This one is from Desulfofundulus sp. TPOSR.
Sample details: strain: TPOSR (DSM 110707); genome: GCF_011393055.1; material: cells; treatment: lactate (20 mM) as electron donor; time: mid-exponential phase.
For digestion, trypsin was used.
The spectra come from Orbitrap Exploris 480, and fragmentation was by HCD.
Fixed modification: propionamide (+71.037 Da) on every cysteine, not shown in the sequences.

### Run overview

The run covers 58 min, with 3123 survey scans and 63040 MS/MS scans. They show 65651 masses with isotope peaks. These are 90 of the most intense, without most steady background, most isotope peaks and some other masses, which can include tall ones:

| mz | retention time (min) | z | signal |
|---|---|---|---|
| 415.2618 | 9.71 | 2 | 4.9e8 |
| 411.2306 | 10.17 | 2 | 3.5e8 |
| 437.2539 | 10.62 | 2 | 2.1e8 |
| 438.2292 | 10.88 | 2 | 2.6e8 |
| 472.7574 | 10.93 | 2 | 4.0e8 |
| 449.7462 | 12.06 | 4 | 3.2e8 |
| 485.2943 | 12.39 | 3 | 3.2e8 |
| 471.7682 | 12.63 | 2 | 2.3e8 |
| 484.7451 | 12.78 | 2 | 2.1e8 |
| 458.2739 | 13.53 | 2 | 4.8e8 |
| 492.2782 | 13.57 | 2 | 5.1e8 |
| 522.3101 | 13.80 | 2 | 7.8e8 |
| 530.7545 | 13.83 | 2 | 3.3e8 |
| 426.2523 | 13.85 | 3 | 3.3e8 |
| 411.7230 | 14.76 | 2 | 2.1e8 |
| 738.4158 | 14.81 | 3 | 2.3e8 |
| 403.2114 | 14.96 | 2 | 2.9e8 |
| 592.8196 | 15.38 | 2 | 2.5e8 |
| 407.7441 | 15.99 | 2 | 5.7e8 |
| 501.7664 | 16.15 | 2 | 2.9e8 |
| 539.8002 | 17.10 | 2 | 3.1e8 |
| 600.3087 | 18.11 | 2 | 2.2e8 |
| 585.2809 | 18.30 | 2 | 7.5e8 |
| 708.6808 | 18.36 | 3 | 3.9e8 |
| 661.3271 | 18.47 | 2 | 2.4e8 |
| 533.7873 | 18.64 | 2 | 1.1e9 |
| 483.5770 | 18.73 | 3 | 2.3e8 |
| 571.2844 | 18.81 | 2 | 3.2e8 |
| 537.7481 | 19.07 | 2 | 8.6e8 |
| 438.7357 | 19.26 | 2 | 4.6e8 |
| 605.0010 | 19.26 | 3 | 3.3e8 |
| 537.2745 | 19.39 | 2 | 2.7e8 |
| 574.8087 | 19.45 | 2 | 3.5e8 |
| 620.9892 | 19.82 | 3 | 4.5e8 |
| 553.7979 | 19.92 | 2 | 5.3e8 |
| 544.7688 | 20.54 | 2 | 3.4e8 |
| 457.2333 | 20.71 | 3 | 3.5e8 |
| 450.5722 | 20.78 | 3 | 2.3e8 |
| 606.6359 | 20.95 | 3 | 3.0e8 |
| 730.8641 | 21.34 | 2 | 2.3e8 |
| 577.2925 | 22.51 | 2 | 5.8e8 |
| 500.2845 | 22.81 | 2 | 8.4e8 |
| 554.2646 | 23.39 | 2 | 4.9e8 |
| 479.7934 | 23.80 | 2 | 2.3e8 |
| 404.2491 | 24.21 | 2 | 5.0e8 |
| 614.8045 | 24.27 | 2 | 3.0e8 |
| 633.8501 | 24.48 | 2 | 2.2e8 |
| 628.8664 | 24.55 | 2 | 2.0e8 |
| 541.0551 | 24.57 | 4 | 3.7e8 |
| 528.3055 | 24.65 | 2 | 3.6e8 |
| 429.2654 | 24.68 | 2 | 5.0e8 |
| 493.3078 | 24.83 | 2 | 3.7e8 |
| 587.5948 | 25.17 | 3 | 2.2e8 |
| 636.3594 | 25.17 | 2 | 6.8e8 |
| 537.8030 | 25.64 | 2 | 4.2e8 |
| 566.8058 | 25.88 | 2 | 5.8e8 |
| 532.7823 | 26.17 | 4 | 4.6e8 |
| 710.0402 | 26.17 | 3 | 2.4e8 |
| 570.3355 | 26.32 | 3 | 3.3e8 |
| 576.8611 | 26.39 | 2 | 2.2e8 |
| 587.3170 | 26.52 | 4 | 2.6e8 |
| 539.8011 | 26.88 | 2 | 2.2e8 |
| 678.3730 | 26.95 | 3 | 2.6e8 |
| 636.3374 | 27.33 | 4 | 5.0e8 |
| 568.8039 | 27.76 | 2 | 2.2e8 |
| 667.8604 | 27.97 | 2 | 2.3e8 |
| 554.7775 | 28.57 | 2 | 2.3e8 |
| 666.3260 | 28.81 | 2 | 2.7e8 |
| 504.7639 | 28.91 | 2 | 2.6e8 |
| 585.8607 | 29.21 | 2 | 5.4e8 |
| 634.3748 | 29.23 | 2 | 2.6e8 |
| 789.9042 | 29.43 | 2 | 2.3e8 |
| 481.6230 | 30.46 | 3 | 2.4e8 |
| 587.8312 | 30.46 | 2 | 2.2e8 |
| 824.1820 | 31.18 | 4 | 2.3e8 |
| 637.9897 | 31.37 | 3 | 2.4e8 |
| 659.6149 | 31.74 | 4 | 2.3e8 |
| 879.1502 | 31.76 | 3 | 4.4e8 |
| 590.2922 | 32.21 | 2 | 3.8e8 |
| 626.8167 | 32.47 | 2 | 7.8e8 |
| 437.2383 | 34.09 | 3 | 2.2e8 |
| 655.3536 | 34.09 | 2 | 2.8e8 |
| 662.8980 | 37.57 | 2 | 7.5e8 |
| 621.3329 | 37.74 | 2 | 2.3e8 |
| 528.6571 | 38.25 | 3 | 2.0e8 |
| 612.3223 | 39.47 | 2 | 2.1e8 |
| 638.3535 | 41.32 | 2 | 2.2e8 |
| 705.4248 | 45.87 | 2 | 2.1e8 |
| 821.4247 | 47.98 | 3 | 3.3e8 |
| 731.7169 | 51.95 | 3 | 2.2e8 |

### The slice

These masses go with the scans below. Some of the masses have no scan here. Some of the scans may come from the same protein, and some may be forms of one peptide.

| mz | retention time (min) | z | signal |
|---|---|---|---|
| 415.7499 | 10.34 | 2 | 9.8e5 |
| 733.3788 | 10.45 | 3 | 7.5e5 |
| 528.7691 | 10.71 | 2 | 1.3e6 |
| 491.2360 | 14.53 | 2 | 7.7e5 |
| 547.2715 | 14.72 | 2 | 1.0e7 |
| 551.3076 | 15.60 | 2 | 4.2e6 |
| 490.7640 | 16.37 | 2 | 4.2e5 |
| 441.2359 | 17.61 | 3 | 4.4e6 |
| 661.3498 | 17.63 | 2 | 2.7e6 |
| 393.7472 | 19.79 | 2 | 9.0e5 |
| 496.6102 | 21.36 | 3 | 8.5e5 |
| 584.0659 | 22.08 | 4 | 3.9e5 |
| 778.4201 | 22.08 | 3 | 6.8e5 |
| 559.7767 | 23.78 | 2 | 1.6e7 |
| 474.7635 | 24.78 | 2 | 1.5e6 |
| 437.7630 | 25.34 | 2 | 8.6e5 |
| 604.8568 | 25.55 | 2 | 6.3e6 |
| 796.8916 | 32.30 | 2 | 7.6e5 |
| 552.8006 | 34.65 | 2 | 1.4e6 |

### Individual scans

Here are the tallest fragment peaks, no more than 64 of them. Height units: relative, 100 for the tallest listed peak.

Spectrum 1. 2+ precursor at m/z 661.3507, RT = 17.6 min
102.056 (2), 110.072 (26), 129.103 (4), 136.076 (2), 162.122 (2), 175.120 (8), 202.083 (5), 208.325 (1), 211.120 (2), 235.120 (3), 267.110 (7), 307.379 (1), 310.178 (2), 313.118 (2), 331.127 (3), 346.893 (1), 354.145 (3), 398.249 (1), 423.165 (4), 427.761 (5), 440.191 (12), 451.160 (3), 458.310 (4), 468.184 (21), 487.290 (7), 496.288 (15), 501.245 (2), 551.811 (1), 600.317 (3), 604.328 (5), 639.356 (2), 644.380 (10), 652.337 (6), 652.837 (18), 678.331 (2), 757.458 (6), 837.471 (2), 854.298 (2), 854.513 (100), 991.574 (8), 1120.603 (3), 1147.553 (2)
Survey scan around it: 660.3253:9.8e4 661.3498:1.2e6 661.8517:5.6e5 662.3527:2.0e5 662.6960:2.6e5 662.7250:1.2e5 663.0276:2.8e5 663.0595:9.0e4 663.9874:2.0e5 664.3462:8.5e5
Fragment matches:
imm. E	102.06
imm. H	110.07
y1	175.12
b2	202.08
internal HP	235.12
internal EH	267.11
b3-18	313.12
b3	331.13
internal SEH	354.15
y8^2	427.76
a4	440.19
b4-17	451.16
y4	458.31
b4	468.18
y9-18^2	487.29
y9^2	496.29
y10-18^2	551.81
y11^2	604.33
y6	644.38
precursor-18^2	652.34
precursor-17^2	652.84
b6	678.33
y7	757.46
y8	854.51
y9	991.57
y10	1120.60
Candidate sequences:
* NSEHPLGEAIVR [99%]
Protein: Copper-exporting P-type ATPase (SAMN02745219_00061, A0A1M6A907, Desulfofundulus thermosubterraneus)

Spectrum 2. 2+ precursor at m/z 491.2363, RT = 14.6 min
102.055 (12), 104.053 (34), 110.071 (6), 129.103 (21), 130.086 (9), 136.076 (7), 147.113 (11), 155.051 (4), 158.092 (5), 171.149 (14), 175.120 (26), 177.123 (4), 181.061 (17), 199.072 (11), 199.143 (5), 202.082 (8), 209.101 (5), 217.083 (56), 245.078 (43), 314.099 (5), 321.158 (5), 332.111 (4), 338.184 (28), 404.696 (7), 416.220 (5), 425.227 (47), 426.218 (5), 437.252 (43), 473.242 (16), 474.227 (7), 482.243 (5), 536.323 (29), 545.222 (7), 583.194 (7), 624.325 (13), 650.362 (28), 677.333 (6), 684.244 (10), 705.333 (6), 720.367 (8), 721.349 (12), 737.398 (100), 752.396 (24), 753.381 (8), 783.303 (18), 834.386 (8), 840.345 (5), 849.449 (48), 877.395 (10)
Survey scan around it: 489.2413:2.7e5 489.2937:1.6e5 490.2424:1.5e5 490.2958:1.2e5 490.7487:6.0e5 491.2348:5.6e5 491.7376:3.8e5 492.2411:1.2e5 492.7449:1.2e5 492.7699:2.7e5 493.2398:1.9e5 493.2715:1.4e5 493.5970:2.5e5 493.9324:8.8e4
Fragment matches:
imm. E	102.06
imm. Y	136.08
y1-17	158.09
internal VV-28	171.15
y1	175.12
internal VV	199.14
internal SN	202.08
a2	217.08
b2	245.08
b3-18	314.10
y2-17	321.16
b3	332.11
y2	338.18
y3	437.25
y4	536.32
b5	545.22
y5	650.36
y6-17	720.37
y6	737.40
Candidate sequences:
* DESNVVYR [99%]
Protein: Homoserine kinase (thrB, A0A6N7IQZ2, Desulfofundulus thermobenzoicus)

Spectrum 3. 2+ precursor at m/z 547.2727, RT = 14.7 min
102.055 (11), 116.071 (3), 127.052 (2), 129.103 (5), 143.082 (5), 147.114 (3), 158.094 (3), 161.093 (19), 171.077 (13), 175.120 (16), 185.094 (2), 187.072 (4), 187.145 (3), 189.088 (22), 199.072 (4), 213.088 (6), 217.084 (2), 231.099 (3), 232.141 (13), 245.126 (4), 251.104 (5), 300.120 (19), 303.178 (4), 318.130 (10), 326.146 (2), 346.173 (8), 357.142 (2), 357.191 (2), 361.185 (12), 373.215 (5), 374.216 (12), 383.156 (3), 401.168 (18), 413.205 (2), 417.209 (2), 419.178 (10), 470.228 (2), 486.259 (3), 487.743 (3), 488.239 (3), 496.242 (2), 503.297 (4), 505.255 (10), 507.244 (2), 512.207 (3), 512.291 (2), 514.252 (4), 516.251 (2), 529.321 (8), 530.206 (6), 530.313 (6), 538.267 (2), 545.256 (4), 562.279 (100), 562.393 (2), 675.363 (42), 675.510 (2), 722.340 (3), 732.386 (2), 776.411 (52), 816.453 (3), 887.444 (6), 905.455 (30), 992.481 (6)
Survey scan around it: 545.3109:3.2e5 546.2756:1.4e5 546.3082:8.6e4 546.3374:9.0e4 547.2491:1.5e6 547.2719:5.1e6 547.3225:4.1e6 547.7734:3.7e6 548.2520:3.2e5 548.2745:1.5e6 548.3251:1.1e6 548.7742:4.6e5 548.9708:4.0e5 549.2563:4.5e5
Fragment matches:
imm. E	102.06
y1-17	158.09
a2	161.09
b2-18	171.08
y1	175.12
b2	189.09
internal SE-18	199.07
internal ET-18	213.09
internal SE	217.08
internal ET	231.10
b3-18	300.12
y2	303.18
b3	318.13
y3-17	357.19
y3	374.22
b4-18	401.17
b4	419.18
y9-18^2	487.74
y9-17^2	488.24
y4	505.26
b5-18	514.25
precursor-18^2	538.27
y5-17	545.26
y5	562.28
y6	675.36
y7	776.41
y8-18	887.44
y8	905.46
y9	992.48
Candidate sequences:
* TSETIGMAQR [99%]
Protein: Indolepyruvate ferredoxin oxidoreductase beta subunit (SAMN02745219_00226, A0A1M6API0, Desulfofundulus thermosubterraneus)

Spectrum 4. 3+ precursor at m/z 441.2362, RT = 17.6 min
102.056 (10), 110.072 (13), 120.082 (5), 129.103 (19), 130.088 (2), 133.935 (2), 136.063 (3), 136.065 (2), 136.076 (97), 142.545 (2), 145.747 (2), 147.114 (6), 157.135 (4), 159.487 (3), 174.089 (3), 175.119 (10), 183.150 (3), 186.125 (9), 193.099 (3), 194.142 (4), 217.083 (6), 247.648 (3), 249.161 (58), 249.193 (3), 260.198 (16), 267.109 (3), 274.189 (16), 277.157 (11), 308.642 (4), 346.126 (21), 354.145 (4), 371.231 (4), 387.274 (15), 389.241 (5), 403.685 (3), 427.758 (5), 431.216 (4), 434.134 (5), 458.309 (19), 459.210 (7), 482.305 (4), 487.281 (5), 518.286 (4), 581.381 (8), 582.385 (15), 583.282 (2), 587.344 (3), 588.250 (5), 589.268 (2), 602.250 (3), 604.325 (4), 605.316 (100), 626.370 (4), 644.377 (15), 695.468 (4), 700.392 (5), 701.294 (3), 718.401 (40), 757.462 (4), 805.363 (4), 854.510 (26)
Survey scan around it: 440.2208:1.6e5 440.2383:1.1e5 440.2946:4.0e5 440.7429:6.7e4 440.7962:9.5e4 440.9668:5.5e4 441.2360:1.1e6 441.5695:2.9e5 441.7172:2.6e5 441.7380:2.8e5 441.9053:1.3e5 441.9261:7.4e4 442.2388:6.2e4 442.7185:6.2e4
The same neutral mass as scan 1, at another charge and at about the same time. The peaks in common include scan 1's y1, y4, y6, y7, y8, y8^2 and y11^2.
Fragment matches:
imm. E	102.06
imm. H	110.07
a2	174.09
y1	175.12
y3^2	194.14
y2	274.19
internal SEH	354.15
y3	387.27
y8^2	427.76
y4	458.31
b9-18^2	459.21
y9-18^2	487.28
y5	587.34
y11^2	604.33
y6-18	626.37
y6	644.38
y7	757.46
y8	854.51
Candidate sequences:
* NSEHPLGEAIVR [99%]
Protein: Copper-exporting P-type ATPase (SAMN02745219_00061, A0A1M6A907, Desulfofundulus thermosubterraneus)

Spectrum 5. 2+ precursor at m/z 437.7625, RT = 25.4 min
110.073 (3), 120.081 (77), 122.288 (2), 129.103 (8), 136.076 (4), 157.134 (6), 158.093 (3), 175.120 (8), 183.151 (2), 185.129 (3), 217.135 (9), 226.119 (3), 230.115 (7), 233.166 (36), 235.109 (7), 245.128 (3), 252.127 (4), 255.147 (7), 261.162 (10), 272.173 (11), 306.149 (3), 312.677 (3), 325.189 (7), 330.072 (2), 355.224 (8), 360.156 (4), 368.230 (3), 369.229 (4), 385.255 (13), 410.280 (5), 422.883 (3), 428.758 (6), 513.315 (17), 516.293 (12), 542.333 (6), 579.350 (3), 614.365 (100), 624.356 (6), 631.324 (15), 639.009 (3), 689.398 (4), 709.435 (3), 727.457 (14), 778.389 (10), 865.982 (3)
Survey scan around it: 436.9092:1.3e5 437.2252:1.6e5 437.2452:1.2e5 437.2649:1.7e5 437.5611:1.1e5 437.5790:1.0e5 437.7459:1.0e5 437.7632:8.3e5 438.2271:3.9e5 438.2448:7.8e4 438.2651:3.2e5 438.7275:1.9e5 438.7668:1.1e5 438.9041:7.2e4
Fragment matches:
imm. F	120.08
y1-17	158.09
y1	175.12
internal TQ	230.12
a2	233.17
y2-17	255.15
b2	261.16
y2	272.17
y6-18^2	355.22
y3-17	368.23
y3	385.26
precursor-18^2	428.76
y4	513.32
y5	614.37
y6-18	709.44
y6	727.46
Candidate sequences:
* FLTQLPR [99%]
Protein: TIGR00282 family metallophosphoesterase (SAMN02745219_00351, A0A1M6B8Y6, Desulfofundulus thermosubterraneus)

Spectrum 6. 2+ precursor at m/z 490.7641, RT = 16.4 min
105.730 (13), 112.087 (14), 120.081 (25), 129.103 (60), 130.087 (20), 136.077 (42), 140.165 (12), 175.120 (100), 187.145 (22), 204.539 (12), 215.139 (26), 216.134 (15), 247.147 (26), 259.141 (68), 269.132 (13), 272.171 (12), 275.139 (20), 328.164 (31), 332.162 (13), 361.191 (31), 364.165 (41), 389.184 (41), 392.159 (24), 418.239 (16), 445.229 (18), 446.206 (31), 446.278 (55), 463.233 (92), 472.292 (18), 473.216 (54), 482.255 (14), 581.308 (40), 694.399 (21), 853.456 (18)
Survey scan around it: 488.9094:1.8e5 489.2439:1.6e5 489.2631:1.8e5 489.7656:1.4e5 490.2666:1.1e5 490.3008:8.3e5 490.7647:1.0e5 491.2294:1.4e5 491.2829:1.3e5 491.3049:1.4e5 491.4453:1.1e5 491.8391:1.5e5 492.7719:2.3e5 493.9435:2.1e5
Fragment matches: none made
Candidate sequences: unidentified

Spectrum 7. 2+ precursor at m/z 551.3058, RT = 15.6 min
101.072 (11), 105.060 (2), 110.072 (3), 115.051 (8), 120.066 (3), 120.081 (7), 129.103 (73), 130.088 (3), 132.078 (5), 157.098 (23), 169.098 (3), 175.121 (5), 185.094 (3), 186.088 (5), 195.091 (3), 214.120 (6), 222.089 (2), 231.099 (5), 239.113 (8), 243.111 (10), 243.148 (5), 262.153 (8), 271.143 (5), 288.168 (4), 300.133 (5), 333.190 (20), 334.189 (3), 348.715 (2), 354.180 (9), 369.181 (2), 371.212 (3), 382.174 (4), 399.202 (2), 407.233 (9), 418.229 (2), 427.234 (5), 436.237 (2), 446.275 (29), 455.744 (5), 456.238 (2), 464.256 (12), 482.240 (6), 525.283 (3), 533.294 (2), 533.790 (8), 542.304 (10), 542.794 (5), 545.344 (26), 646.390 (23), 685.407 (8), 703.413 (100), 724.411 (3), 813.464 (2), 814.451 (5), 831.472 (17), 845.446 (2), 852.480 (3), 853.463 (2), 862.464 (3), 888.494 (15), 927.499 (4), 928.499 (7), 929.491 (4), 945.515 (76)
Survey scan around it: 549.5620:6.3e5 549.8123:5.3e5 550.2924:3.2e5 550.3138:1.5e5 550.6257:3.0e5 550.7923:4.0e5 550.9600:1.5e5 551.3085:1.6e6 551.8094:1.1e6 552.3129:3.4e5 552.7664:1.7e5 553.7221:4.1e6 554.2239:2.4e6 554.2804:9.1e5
Fragment matches:
imm. Q	101.07
internal GG	115.05
a2	129.10
b2	157.10
y1	175.12
internal GQ	186.09
b3	214.12
internal GGQ	243.11
a4	243.15
y2	262.15
b4	271.14
internal GGQG	300.13
y3	333.19
b5-17	382.17
b5	399.20
y8-18^2	407.23
y9-17^2	436.24
y4	446.28
y10-18^2	464.26
precursor-18^2	542.30
precursor-17^2	542.79
y5	545.34
y6	646.39
y7-18	685.41
y7	703.41
y8-18	813.46
y8-17	814.45
y8	831.47
y9	888.49
b11	927.50
y10-17	928.50
y10	945.52
Candidate sequences:
* GVGGQGTVLASR [99%]
Protein: Indolepyruvate ferredoxin oxidoreductase beta subunit (SAMN02745219_00226, A0A1M6API0, Desulfofundulus thermosubterraneus)

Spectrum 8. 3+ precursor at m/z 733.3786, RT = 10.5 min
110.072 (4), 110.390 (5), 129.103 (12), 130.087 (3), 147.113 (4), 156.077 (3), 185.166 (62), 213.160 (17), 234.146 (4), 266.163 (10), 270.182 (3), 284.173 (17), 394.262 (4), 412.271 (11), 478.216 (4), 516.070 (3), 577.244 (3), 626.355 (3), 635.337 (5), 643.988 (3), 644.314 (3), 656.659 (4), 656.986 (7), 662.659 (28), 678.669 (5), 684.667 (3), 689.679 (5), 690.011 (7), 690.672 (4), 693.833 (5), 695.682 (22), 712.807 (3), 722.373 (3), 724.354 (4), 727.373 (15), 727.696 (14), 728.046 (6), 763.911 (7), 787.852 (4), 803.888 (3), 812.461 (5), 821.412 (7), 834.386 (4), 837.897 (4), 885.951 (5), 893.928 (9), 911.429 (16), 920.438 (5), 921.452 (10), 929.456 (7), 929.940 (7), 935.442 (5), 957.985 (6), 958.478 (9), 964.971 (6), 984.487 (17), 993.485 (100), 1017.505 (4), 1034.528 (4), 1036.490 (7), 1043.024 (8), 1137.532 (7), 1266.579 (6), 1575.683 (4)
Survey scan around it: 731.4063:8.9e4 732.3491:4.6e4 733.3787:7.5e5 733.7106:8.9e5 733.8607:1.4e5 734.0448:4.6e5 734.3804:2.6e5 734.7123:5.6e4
Fragment matches:
imm. H	110.07
y1-18	129.10
y1-17	130.09
y1	147.11
a2	185.17
b2	213.16
y2-18	266.16
b3	270.18
y2	284.17
y3	412.27
y5	626.36
y11^2	635.34
y18^3	662.66
b13^2	693.83
y19^3	695.68
precursor-18^3	727.37
precursor-17^3	727.70
y13^2	763.91
y7	812.46
y14^2	821.41
y15^2	885.95
b17^2	893.93
b9-18	911.43
y16^2	921.45
b9	929.46
b18^2	957.99
b18^2 isotope	958.48
y17^2	964.97
y18-18^2	984.49
y18^2	993.49
b19-18^2	1017.51
y19^2	1043.02
Candidate sequences:
* LVGSAEDKEGREDVSVDKHK [99%]
Protein: SpoVT-AbrB domain-containing protein (SAMN02745219_00128, A0A1M6AG85, Desulfofundulus thermosubterraneus)

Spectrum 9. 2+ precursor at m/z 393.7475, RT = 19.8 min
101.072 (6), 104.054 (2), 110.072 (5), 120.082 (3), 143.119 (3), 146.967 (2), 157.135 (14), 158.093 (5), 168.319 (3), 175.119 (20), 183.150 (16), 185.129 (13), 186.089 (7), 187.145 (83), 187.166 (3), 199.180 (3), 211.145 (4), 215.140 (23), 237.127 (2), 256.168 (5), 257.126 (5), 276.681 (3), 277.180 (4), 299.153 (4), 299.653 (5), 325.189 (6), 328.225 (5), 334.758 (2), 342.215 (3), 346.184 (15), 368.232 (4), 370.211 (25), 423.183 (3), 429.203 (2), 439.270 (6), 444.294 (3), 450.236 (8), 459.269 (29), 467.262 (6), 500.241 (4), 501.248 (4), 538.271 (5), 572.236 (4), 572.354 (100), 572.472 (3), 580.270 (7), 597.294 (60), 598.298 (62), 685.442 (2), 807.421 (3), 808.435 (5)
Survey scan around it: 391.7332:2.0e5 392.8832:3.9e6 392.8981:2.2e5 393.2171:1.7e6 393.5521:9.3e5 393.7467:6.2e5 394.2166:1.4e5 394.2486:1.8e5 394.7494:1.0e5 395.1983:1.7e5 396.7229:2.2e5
Fragment matches:
y1-17	158.09
y1	175.12
a2	187.15
b2	215.14
b3	328.23
y3	346.18
y4	459.27
y5	572.35
y6	685.44
Candidate sequences:
* TILLGNR [98%]
Protein: Copper-exporting P-type ATPase (SAMN02745219_00061, A0A1M6A907, Desulfofundulus thermosubterraneus)
Probably mixed in: LAANPIPGMHR [z=3] - b2 185.13, b3 256.17, b4 370.21, b5 467.26, y4 500.24, y5 597.29

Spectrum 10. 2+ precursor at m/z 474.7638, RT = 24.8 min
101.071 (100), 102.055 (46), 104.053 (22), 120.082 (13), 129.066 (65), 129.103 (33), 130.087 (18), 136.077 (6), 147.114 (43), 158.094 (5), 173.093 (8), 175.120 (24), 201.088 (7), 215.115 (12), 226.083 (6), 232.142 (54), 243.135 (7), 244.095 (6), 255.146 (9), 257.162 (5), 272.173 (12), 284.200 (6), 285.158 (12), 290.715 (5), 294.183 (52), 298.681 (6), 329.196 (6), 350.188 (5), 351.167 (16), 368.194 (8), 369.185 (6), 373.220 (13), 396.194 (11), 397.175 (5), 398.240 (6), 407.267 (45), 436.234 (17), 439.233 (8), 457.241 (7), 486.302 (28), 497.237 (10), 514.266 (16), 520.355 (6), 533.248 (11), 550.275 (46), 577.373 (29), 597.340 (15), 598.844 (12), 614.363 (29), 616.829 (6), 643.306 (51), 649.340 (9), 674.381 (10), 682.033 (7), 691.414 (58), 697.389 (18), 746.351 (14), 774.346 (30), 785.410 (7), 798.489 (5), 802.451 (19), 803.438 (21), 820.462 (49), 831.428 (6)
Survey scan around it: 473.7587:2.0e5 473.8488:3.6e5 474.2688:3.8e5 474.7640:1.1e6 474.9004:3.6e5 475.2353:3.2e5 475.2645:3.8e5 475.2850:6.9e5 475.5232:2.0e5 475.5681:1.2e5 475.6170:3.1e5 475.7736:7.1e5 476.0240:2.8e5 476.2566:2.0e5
Fragment matches:
a2	101.07
imm. E	102.06
imm. F	120.08
b2	129.07
y1-18	129.10
y1-17	130.09
y1	147.11
internal AE-28	173.09
internal AE	201.09
internal EN-18	226.08
internal EN	244.10
internal GIL	284.20
internal NGI	285.16
y2	294.18
internal NGIL	398.24
y3	407.27
y4	520.36
y5	577.37
y6	691.41
y7-18	802.45
y7-17	803.44
y7	820.46
Candidate sequences:
* GAENGILFK [99%]
Protein: Copper-exporting P-type ATPase (SAMN02745219_00061, A0A1M6A907, Desulfofundulus thermosubterraneus)

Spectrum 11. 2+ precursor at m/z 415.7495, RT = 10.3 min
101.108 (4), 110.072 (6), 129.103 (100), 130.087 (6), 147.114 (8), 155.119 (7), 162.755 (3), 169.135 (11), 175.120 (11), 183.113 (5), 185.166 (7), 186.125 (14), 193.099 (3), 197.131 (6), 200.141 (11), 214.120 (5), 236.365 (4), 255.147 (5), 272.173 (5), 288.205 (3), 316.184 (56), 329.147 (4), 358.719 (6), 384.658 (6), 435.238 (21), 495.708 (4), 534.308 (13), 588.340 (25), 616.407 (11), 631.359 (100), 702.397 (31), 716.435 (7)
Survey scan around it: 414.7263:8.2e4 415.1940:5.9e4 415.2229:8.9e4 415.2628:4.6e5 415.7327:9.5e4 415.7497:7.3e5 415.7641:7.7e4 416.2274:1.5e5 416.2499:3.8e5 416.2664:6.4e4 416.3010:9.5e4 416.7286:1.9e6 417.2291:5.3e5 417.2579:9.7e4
Fragment matches:
a1	101.11
internal PV-28	169.14
y1	175.12
b2-17	183.11
internal PV	197.13
b2	200.14
y2-17	255.15
y2	272.17
y5^2	316.18
y3	435.24
y4	534.31
y5	631.36
y6	702.40
Candidate sequences:
* KAPVYPR [99%]
Protein: SpoVT-AbrB domain-containing protein (SAMN02745219_00128, A0A1M6AG85, Desulfofundulus thermosubterraneus)

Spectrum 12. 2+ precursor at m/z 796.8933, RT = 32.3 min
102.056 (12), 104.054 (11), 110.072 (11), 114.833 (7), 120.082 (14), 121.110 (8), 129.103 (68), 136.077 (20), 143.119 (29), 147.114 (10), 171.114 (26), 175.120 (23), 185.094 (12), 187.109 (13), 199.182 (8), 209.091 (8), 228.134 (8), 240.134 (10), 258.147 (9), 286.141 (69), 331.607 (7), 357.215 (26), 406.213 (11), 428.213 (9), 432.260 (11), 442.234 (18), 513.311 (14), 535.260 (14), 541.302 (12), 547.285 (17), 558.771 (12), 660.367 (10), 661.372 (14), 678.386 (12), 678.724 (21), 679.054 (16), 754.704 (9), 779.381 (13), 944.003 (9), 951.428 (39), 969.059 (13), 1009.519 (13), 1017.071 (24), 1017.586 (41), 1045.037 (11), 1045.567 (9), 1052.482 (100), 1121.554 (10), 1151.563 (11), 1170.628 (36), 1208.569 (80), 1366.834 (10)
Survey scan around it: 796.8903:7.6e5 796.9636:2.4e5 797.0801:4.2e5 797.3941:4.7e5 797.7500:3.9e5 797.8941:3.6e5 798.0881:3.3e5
Fragment matches:
imm. E	102.06
imm. M	104.05
y1-18	129.10
a2	143.12
y1	147.11
b2	171.11
a3	258.15
b3	286.14
internal VGVT	357.22
y4	406.21
b5	442.23
y5	535.26
b6	541.30
y7	779.38
y9	951.43
y10	1052.48
y11	1151.56
y12	1208.57
Candidate sequences:
* LGDVGVTGDMIEGMAK [99%]
Protein: Alcohol dehydrogenase (SAMN02745219_01399, A0A1M6F877, Desulfofundulus thermosubterraneus)

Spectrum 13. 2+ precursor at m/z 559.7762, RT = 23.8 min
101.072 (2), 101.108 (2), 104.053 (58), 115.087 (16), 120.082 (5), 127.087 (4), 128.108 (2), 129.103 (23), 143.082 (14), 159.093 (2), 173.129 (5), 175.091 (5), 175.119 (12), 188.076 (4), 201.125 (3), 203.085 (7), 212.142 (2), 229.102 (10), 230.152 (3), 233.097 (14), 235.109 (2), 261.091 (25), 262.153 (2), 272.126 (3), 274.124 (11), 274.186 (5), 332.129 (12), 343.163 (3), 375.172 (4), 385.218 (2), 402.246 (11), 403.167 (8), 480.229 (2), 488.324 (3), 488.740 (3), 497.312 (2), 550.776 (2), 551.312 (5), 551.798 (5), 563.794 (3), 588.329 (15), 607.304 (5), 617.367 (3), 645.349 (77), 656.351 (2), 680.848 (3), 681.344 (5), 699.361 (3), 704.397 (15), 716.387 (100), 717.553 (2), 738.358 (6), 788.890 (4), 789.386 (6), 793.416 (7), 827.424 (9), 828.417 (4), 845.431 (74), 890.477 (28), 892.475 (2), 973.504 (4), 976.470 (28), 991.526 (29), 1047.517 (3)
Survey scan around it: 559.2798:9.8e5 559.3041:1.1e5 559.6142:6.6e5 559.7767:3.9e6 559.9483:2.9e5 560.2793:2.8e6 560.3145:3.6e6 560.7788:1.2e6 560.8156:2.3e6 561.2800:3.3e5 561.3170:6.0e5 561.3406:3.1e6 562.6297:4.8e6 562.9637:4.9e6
Fragment matches: none made
Candidate sequences: no peptide assigned

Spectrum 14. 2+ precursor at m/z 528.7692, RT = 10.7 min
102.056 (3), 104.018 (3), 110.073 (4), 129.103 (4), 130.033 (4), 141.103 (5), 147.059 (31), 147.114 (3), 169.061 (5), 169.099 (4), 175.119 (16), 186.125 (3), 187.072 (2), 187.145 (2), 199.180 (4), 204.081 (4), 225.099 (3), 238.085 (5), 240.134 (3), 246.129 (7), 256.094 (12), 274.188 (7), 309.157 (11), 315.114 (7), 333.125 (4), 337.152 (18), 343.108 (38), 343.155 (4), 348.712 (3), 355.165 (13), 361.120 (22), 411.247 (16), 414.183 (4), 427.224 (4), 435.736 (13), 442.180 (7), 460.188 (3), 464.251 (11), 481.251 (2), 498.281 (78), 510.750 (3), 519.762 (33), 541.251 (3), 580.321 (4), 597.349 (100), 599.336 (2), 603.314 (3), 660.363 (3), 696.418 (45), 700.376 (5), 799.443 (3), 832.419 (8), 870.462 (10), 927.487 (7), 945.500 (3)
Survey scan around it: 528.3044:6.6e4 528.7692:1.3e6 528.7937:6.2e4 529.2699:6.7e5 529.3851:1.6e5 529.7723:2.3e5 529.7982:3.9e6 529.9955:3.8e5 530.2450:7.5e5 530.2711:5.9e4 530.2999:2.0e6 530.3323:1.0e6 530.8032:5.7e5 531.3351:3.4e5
Fragment matches:
a1	102.06
imm. H	110.07
b2-18	169.06
y1	175.12
b2	187.07
internal SH	225.10
y2	274.19
a3	333.13
b3-18	343.11
y6^2	348.71
b3	361.12
y3	411.25
y7-17^2	427.22
y7^2	435.74
b4-18	442.18
b4	460.19
y8^2	464.25
y4-17	481.25
y4	498.28
precursor-18^2	519.76
b5-18	541.25
y5-17	580.32
y5	597.35
y6	696.42
y7	870.46
y8	927.49
Candidate sequences:
* EGCVVSHVR [99%]
Protein: Indolepyruvate ferredoxin oxidoreductase beta subunit (SAMN02745219_00226, A0A1M6API0, Desulfofundulus thermosubterraneus)

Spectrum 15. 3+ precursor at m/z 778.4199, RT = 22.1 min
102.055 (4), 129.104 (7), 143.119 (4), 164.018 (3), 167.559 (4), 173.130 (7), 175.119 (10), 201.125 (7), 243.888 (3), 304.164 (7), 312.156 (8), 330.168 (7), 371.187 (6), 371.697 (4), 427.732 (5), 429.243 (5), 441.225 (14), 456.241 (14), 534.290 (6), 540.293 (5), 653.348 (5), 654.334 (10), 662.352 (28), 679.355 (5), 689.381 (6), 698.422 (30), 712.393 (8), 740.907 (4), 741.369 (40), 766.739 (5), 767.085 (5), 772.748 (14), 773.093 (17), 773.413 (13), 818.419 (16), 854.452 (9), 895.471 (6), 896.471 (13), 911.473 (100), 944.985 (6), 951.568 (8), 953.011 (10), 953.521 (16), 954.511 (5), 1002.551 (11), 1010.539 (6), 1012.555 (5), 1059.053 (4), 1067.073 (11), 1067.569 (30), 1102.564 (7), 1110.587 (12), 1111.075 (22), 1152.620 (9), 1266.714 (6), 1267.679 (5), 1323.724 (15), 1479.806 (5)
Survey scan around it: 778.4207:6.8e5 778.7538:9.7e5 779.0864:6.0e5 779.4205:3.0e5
Fragment matches:
imm. E	102.06
a2	173.13
y1	175.12
b2	201.13
y2	304.16
b3-18	312.16
b3	330.17
y6^2	371.19
y7^2	427.73
b4	429.24
y3	441.23
y8^2	456.24
y10^2	534.29
y4	540.29
b14-18^2	653.35
y5	654.33
b14^2	662.35
b6	698.42
y6	741.37
precursor-17^3	772.75
y17^2	818.42
y7	854.45
y18^2	896.47
y8	911.47
b9	951.57
y19^2	953.01
y19^2 isotope	953.52
y20^2	1002.55
y9	1010.54
y21^2	1067.07
y10	1067.57
y22^2	1110.59
b14	1323.72
b16	1479.81
Candidate sequences:
* LSEVLRPGVGSGNGVGLSNVHER [99%]
Protein: histidine kinase (SAMN02745219_00215, A0A1M6ANE7, Desulfofundulus thermosubterraneus)

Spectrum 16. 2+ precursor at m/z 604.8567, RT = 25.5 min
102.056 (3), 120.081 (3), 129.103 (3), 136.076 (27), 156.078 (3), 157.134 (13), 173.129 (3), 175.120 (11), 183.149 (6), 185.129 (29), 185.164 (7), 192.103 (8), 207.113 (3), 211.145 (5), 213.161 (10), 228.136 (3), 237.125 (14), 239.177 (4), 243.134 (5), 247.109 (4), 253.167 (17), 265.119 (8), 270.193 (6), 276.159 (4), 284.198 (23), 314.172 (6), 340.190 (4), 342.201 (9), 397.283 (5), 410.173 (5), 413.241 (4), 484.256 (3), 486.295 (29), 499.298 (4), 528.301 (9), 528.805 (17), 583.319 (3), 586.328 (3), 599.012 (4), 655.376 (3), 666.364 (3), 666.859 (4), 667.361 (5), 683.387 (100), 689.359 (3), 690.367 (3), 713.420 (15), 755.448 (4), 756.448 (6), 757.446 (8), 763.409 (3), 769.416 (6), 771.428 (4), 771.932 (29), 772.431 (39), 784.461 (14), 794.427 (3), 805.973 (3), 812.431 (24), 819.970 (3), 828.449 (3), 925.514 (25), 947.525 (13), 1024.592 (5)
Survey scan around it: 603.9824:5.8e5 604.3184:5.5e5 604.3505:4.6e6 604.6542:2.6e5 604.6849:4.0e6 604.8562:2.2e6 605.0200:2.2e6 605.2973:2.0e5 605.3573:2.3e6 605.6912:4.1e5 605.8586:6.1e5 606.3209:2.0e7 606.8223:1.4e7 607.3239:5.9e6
Fragment matches:
imm. E	102.06
a2	157.13
y1	175.12
b2	185.13
internal VGA	228.14
b3	284.20
internal LEP	340.19
y7^2	342.20
b4	397.28
y5	499.30
y6	586.33
y7-17	666.36
y7	683.39
y8-18	794.43
y8	812.43
y9	925.51
y10	1024.59
Candidate sequences:
* ALVLEPSPVGAR [99%]
Protein: Homoserine kinase (thrB, A0A6N7IQZ2, Desulfofundulus thermobenzoicus)

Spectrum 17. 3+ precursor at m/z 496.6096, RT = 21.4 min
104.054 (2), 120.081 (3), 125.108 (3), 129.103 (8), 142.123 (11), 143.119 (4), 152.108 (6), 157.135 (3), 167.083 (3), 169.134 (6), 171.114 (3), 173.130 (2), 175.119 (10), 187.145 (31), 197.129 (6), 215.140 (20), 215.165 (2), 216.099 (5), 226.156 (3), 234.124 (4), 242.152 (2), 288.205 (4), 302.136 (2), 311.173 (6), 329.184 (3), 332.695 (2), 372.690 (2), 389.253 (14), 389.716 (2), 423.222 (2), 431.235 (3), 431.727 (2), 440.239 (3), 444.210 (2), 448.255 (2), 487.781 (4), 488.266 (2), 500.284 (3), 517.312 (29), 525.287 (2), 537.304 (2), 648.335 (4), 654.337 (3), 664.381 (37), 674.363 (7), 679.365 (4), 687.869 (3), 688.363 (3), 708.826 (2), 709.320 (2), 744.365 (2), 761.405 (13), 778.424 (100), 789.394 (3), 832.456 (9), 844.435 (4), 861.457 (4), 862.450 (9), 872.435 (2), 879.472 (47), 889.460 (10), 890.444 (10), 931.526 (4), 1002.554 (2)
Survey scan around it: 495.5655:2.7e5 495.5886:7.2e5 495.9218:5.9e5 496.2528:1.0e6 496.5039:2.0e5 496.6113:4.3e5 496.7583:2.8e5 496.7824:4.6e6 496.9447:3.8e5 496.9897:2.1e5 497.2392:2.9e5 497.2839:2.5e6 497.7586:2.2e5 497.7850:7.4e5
Fragment matches:
y1-18	129.10
a2	173.13
y10^2	537.30
y5	648.34
y13^2	687.87
y7	832.46
y8	931.53
y9	1002.55
Candidate sequences:
* ISDVAAVAITDREK [90%]
Protein: histidine kinase (SAMN02745219_00215, A0A1M6ANE7, Desulfofundulus thermosubterraneus)

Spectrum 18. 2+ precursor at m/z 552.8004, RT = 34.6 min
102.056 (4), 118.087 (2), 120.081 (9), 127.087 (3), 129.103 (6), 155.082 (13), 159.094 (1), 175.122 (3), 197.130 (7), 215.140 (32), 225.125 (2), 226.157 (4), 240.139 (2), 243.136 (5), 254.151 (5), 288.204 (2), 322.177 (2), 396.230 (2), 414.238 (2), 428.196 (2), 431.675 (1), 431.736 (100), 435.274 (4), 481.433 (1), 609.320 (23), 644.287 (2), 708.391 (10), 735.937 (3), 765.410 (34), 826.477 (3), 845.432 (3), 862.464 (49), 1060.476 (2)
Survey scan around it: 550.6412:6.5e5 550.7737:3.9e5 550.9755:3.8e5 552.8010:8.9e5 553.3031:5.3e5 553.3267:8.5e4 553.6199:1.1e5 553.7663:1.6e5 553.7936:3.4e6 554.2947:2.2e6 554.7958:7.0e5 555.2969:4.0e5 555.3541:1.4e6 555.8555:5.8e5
Fragment matches:
a1	102.06
imm. F	120.08
internal PG-28	127.09
internal PG	155.08
y1	175.12
a2	215.14
b2-18	225.13
b2	243.14
internal PGV	254.15
y2	288.20
b3-18	322.18
internal PGVC	428.20
y7^2	431.74
y3	435.27
y4	609.32
y5	708.39
y6	765.41
y7-17	845.43
y7	862.46
Candidate sequences:
* ELPGVCFLR [99%]
Protein: Indolepyruvate ferredoxin oxidoreductase beta subunit (SAMN02745219_00226, A0A1M6API0, Desulfofundulus thermosubterraneus)

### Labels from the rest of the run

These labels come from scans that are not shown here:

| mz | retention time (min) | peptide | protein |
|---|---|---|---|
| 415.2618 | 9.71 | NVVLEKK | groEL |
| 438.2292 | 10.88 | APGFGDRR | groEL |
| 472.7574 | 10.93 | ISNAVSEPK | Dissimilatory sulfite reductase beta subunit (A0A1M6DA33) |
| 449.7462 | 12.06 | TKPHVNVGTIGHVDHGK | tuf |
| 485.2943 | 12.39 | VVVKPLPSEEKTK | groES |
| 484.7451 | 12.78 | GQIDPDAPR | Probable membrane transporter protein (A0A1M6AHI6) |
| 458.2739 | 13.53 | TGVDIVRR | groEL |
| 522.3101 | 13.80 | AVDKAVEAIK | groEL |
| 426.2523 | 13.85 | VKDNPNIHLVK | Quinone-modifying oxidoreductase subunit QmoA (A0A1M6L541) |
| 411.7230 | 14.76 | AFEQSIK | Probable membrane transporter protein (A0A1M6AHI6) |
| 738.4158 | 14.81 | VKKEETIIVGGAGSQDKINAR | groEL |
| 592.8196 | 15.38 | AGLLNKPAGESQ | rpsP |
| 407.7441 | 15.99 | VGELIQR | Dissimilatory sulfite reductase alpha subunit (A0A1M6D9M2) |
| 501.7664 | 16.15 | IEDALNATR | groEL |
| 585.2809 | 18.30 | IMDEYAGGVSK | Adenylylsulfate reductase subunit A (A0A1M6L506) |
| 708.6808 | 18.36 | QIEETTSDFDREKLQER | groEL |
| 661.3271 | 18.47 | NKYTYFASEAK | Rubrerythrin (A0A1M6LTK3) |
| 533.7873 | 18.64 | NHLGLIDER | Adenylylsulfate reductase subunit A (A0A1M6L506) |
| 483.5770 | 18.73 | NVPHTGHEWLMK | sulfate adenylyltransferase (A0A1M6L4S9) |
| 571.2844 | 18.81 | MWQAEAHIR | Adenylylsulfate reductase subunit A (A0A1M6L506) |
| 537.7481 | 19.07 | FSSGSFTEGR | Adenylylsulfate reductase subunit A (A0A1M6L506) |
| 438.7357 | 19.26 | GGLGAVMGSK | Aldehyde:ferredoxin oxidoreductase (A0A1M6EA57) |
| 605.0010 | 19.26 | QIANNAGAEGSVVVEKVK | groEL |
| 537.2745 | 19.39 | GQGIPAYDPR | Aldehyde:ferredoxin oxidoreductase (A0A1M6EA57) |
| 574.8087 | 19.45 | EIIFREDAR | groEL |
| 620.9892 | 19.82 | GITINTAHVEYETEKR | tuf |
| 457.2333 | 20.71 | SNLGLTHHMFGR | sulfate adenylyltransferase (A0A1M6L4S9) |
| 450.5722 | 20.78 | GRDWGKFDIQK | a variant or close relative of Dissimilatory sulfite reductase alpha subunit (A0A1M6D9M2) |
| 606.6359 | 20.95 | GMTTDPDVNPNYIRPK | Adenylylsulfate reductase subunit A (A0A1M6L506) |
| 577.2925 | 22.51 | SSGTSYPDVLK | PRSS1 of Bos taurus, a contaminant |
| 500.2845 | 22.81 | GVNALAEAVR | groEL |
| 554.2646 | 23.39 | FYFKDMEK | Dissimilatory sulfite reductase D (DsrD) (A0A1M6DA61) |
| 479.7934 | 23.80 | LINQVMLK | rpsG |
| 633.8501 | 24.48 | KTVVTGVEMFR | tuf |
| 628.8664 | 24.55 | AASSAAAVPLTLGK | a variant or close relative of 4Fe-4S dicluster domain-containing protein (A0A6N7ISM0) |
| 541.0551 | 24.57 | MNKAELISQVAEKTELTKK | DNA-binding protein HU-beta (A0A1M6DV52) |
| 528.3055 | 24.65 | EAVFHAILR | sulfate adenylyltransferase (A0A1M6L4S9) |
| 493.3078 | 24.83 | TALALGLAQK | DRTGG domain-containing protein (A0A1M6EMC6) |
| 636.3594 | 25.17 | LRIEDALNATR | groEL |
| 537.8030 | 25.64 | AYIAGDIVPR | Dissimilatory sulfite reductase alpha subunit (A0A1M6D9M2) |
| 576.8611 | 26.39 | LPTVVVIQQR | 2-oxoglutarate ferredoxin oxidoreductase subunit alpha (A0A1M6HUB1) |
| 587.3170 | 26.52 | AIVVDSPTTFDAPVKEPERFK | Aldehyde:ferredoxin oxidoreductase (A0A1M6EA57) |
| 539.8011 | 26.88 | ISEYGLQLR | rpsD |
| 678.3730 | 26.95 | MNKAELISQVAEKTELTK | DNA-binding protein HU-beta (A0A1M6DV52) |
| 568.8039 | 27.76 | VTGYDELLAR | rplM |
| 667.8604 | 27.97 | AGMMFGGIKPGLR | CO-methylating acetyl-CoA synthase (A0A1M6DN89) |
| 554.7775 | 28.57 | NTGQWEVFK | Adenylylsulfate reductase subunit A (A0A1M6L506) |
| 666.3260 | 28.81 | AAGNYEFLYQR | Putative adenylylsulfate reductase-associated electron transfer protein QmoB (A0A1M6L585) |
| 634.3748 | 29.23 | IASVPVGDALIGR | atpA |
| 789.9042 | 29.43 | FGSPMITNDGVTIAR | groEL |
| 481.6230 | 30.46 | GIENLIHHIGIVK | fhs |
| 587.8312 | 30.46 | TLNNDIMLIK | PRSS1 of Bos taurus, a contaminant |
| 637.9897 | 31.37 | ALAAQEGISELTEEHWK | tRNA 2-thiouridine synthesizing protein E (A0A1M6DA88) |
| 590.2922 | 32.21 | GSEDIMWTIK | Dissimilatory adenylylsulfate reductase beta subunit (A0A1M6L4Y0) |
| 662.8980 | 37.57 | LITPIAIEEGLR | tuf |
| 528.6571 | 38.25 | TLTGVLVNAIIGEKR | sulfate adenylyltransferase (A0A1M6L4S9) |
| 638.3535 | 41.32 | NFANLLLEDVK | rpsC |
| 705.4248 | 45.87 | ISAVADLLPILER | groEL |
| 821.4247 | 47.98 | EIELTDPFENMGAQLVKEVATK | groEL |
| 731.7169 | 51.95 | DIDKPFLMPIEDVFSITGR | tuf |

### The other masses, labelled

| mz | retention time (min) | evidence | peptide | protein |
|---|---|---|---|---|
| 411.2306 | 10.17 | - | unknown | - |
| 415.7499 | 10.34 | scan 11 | KAPVYPR | SpoVT-AbrB domain-containing protein (A0A1M6AG85) |
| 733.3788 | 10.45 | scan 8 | LVGSAEDKEGREDVSVDKHK | SpoVT-AbrB domain-containing protein (A0A1M6AG85) |
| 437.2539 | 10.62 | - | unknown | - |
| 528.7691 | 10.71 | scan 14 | EGCVVSHVR | Indolepyruvate ferredoxin oxidoreductase beta subunit (A0A1M6API0) |
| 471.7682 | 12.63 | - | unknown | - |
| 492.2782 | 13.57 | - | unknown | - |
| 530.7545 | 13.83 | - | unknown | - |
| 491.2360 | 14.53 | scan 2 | DESNVVYR | thrB |
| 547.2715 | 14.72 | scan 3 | TSETIGMAQR | Indolepyruvate ferredoxin oxidoreductase beta subunit (A0A1M6API0) |
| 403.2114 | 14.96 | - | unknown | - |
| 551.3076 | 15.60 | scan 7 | GVGGQGTVLASR | Indolepyruvate ferredoxin oxidoreductase beta subunit (A0A1M6API0) |
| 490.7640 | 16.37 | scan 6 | unknown | - |
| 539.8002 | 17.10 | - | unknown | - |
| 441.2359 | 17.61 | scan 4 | NSEHPLGEAIVR | Copper-exporting P-type ATPase (A0A1M6A907) |
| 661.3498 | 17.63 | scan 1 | NSEHPLGEAIVR | Copper-exporting P-type ATPase (A0A1M6A907) |
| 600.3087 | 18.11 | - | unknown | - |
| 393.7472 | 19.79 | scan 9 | TILLGNR | Copper-exporting P-type ATPase (A0A1M6A907) |
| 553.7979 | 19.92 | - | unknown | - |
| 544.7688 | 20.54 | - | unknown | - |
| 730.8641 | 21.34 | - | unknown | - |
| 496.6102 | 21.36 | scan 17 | ISDVAAVAITDREK | histidine kinase (A0A1M6ANE7) |
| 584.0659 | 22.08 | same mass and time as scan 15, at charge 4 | LSEVLRPGVGSGNGVGLSNVHER | histidine kinase (A0A1M6ANE7) |
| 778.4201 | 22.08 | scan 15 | LSEVLRPGVGSGNGVGLSNVHER | histidine kinase (A0A1M6ANE7) |
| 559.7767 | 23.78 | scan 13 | unknown | - |
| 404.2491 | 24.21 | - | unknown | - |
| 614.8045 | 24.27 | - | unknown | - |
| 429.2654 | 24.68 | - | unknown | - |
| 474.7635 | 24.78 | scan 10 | GAENGILFK | Copper-exporting P-type ATPase (A0A1M6A907) |
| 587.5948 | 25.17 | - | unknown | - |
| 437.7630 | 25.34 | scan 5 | FLTQLPR | TIGR00282 family metallophosphoesterase (A0A1M6B8Y6) |
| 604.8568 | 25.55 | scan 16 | ALVLEPSPVGAR | thrB |
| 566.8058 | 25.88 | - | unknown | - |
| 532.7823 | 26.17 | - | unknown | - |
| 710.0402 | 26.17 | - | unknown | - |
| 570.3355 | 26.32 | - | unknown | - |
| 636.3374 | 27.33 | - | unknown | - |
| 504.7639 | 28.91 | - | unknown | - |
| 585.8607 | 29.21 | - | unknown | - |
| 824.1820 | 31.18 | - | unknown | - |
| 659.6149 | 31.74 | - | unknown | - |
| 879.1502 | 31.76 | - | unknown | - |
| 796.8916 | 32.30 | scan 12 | LGDVGVTGDMIEGMAK | Alcohol dehydrogenase (A0A1M6F877) |
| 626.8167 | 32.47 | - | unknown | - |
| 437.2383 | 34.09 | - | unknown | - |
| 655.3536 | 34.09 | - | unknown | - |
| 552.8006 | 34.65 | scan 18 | ELPGVCFLR | Indolepyruvate ferredoxin oxidoreductase beta subunit (A0A1M6API0) |
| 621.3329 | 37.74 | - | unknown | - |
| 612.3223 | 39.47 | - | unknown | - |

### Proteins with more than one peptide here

- Scans 1, 4, 9 and 10: 3 peptides of Copper-exporting P-type ATPase (SAMN02745219_00061, A0A1M6A907, Desulfofundulus thermosubterraneus). These scans cover residues 493-501, 554-565 and 596-602 of its 852 residues.
- Scans 2 and 16: 2 peptides of Homoserine kinase (thrB, A0A6N7IQZ2, Desulfofundulus thermobenzoicus). These scans cover residues 54-61 and 284-295 of its 301 residues.
- Scans 3, 7, 14 and 18: 4 peptides of Indolepyruvate ferredoxin oxidoreductase beta subunit (SAMN02745219_00226, A0A1M6API0, Desulfofundulus thermosubterraneus). These scans cover residues 9-20, 35-53 and 123-131 of its 196 residues.
- Scans 8 and 11: 2 peptides of SpoVT-AbrB domain-containing protein (SAMN02745219_00128, A0A1M6AG85, Desulfofundulus thermosubterraneus). These scans cover residues 43-49 and 59-78 of its 84 residues.
- Scans 15 and 17: 2 peptides of histidine kinase (SAMN02745219_00215, A0A1M6ANE7, Desulfofundulus thermosubterraneus). These scans cover residues 101-114 and 372-394 of its 443 residues.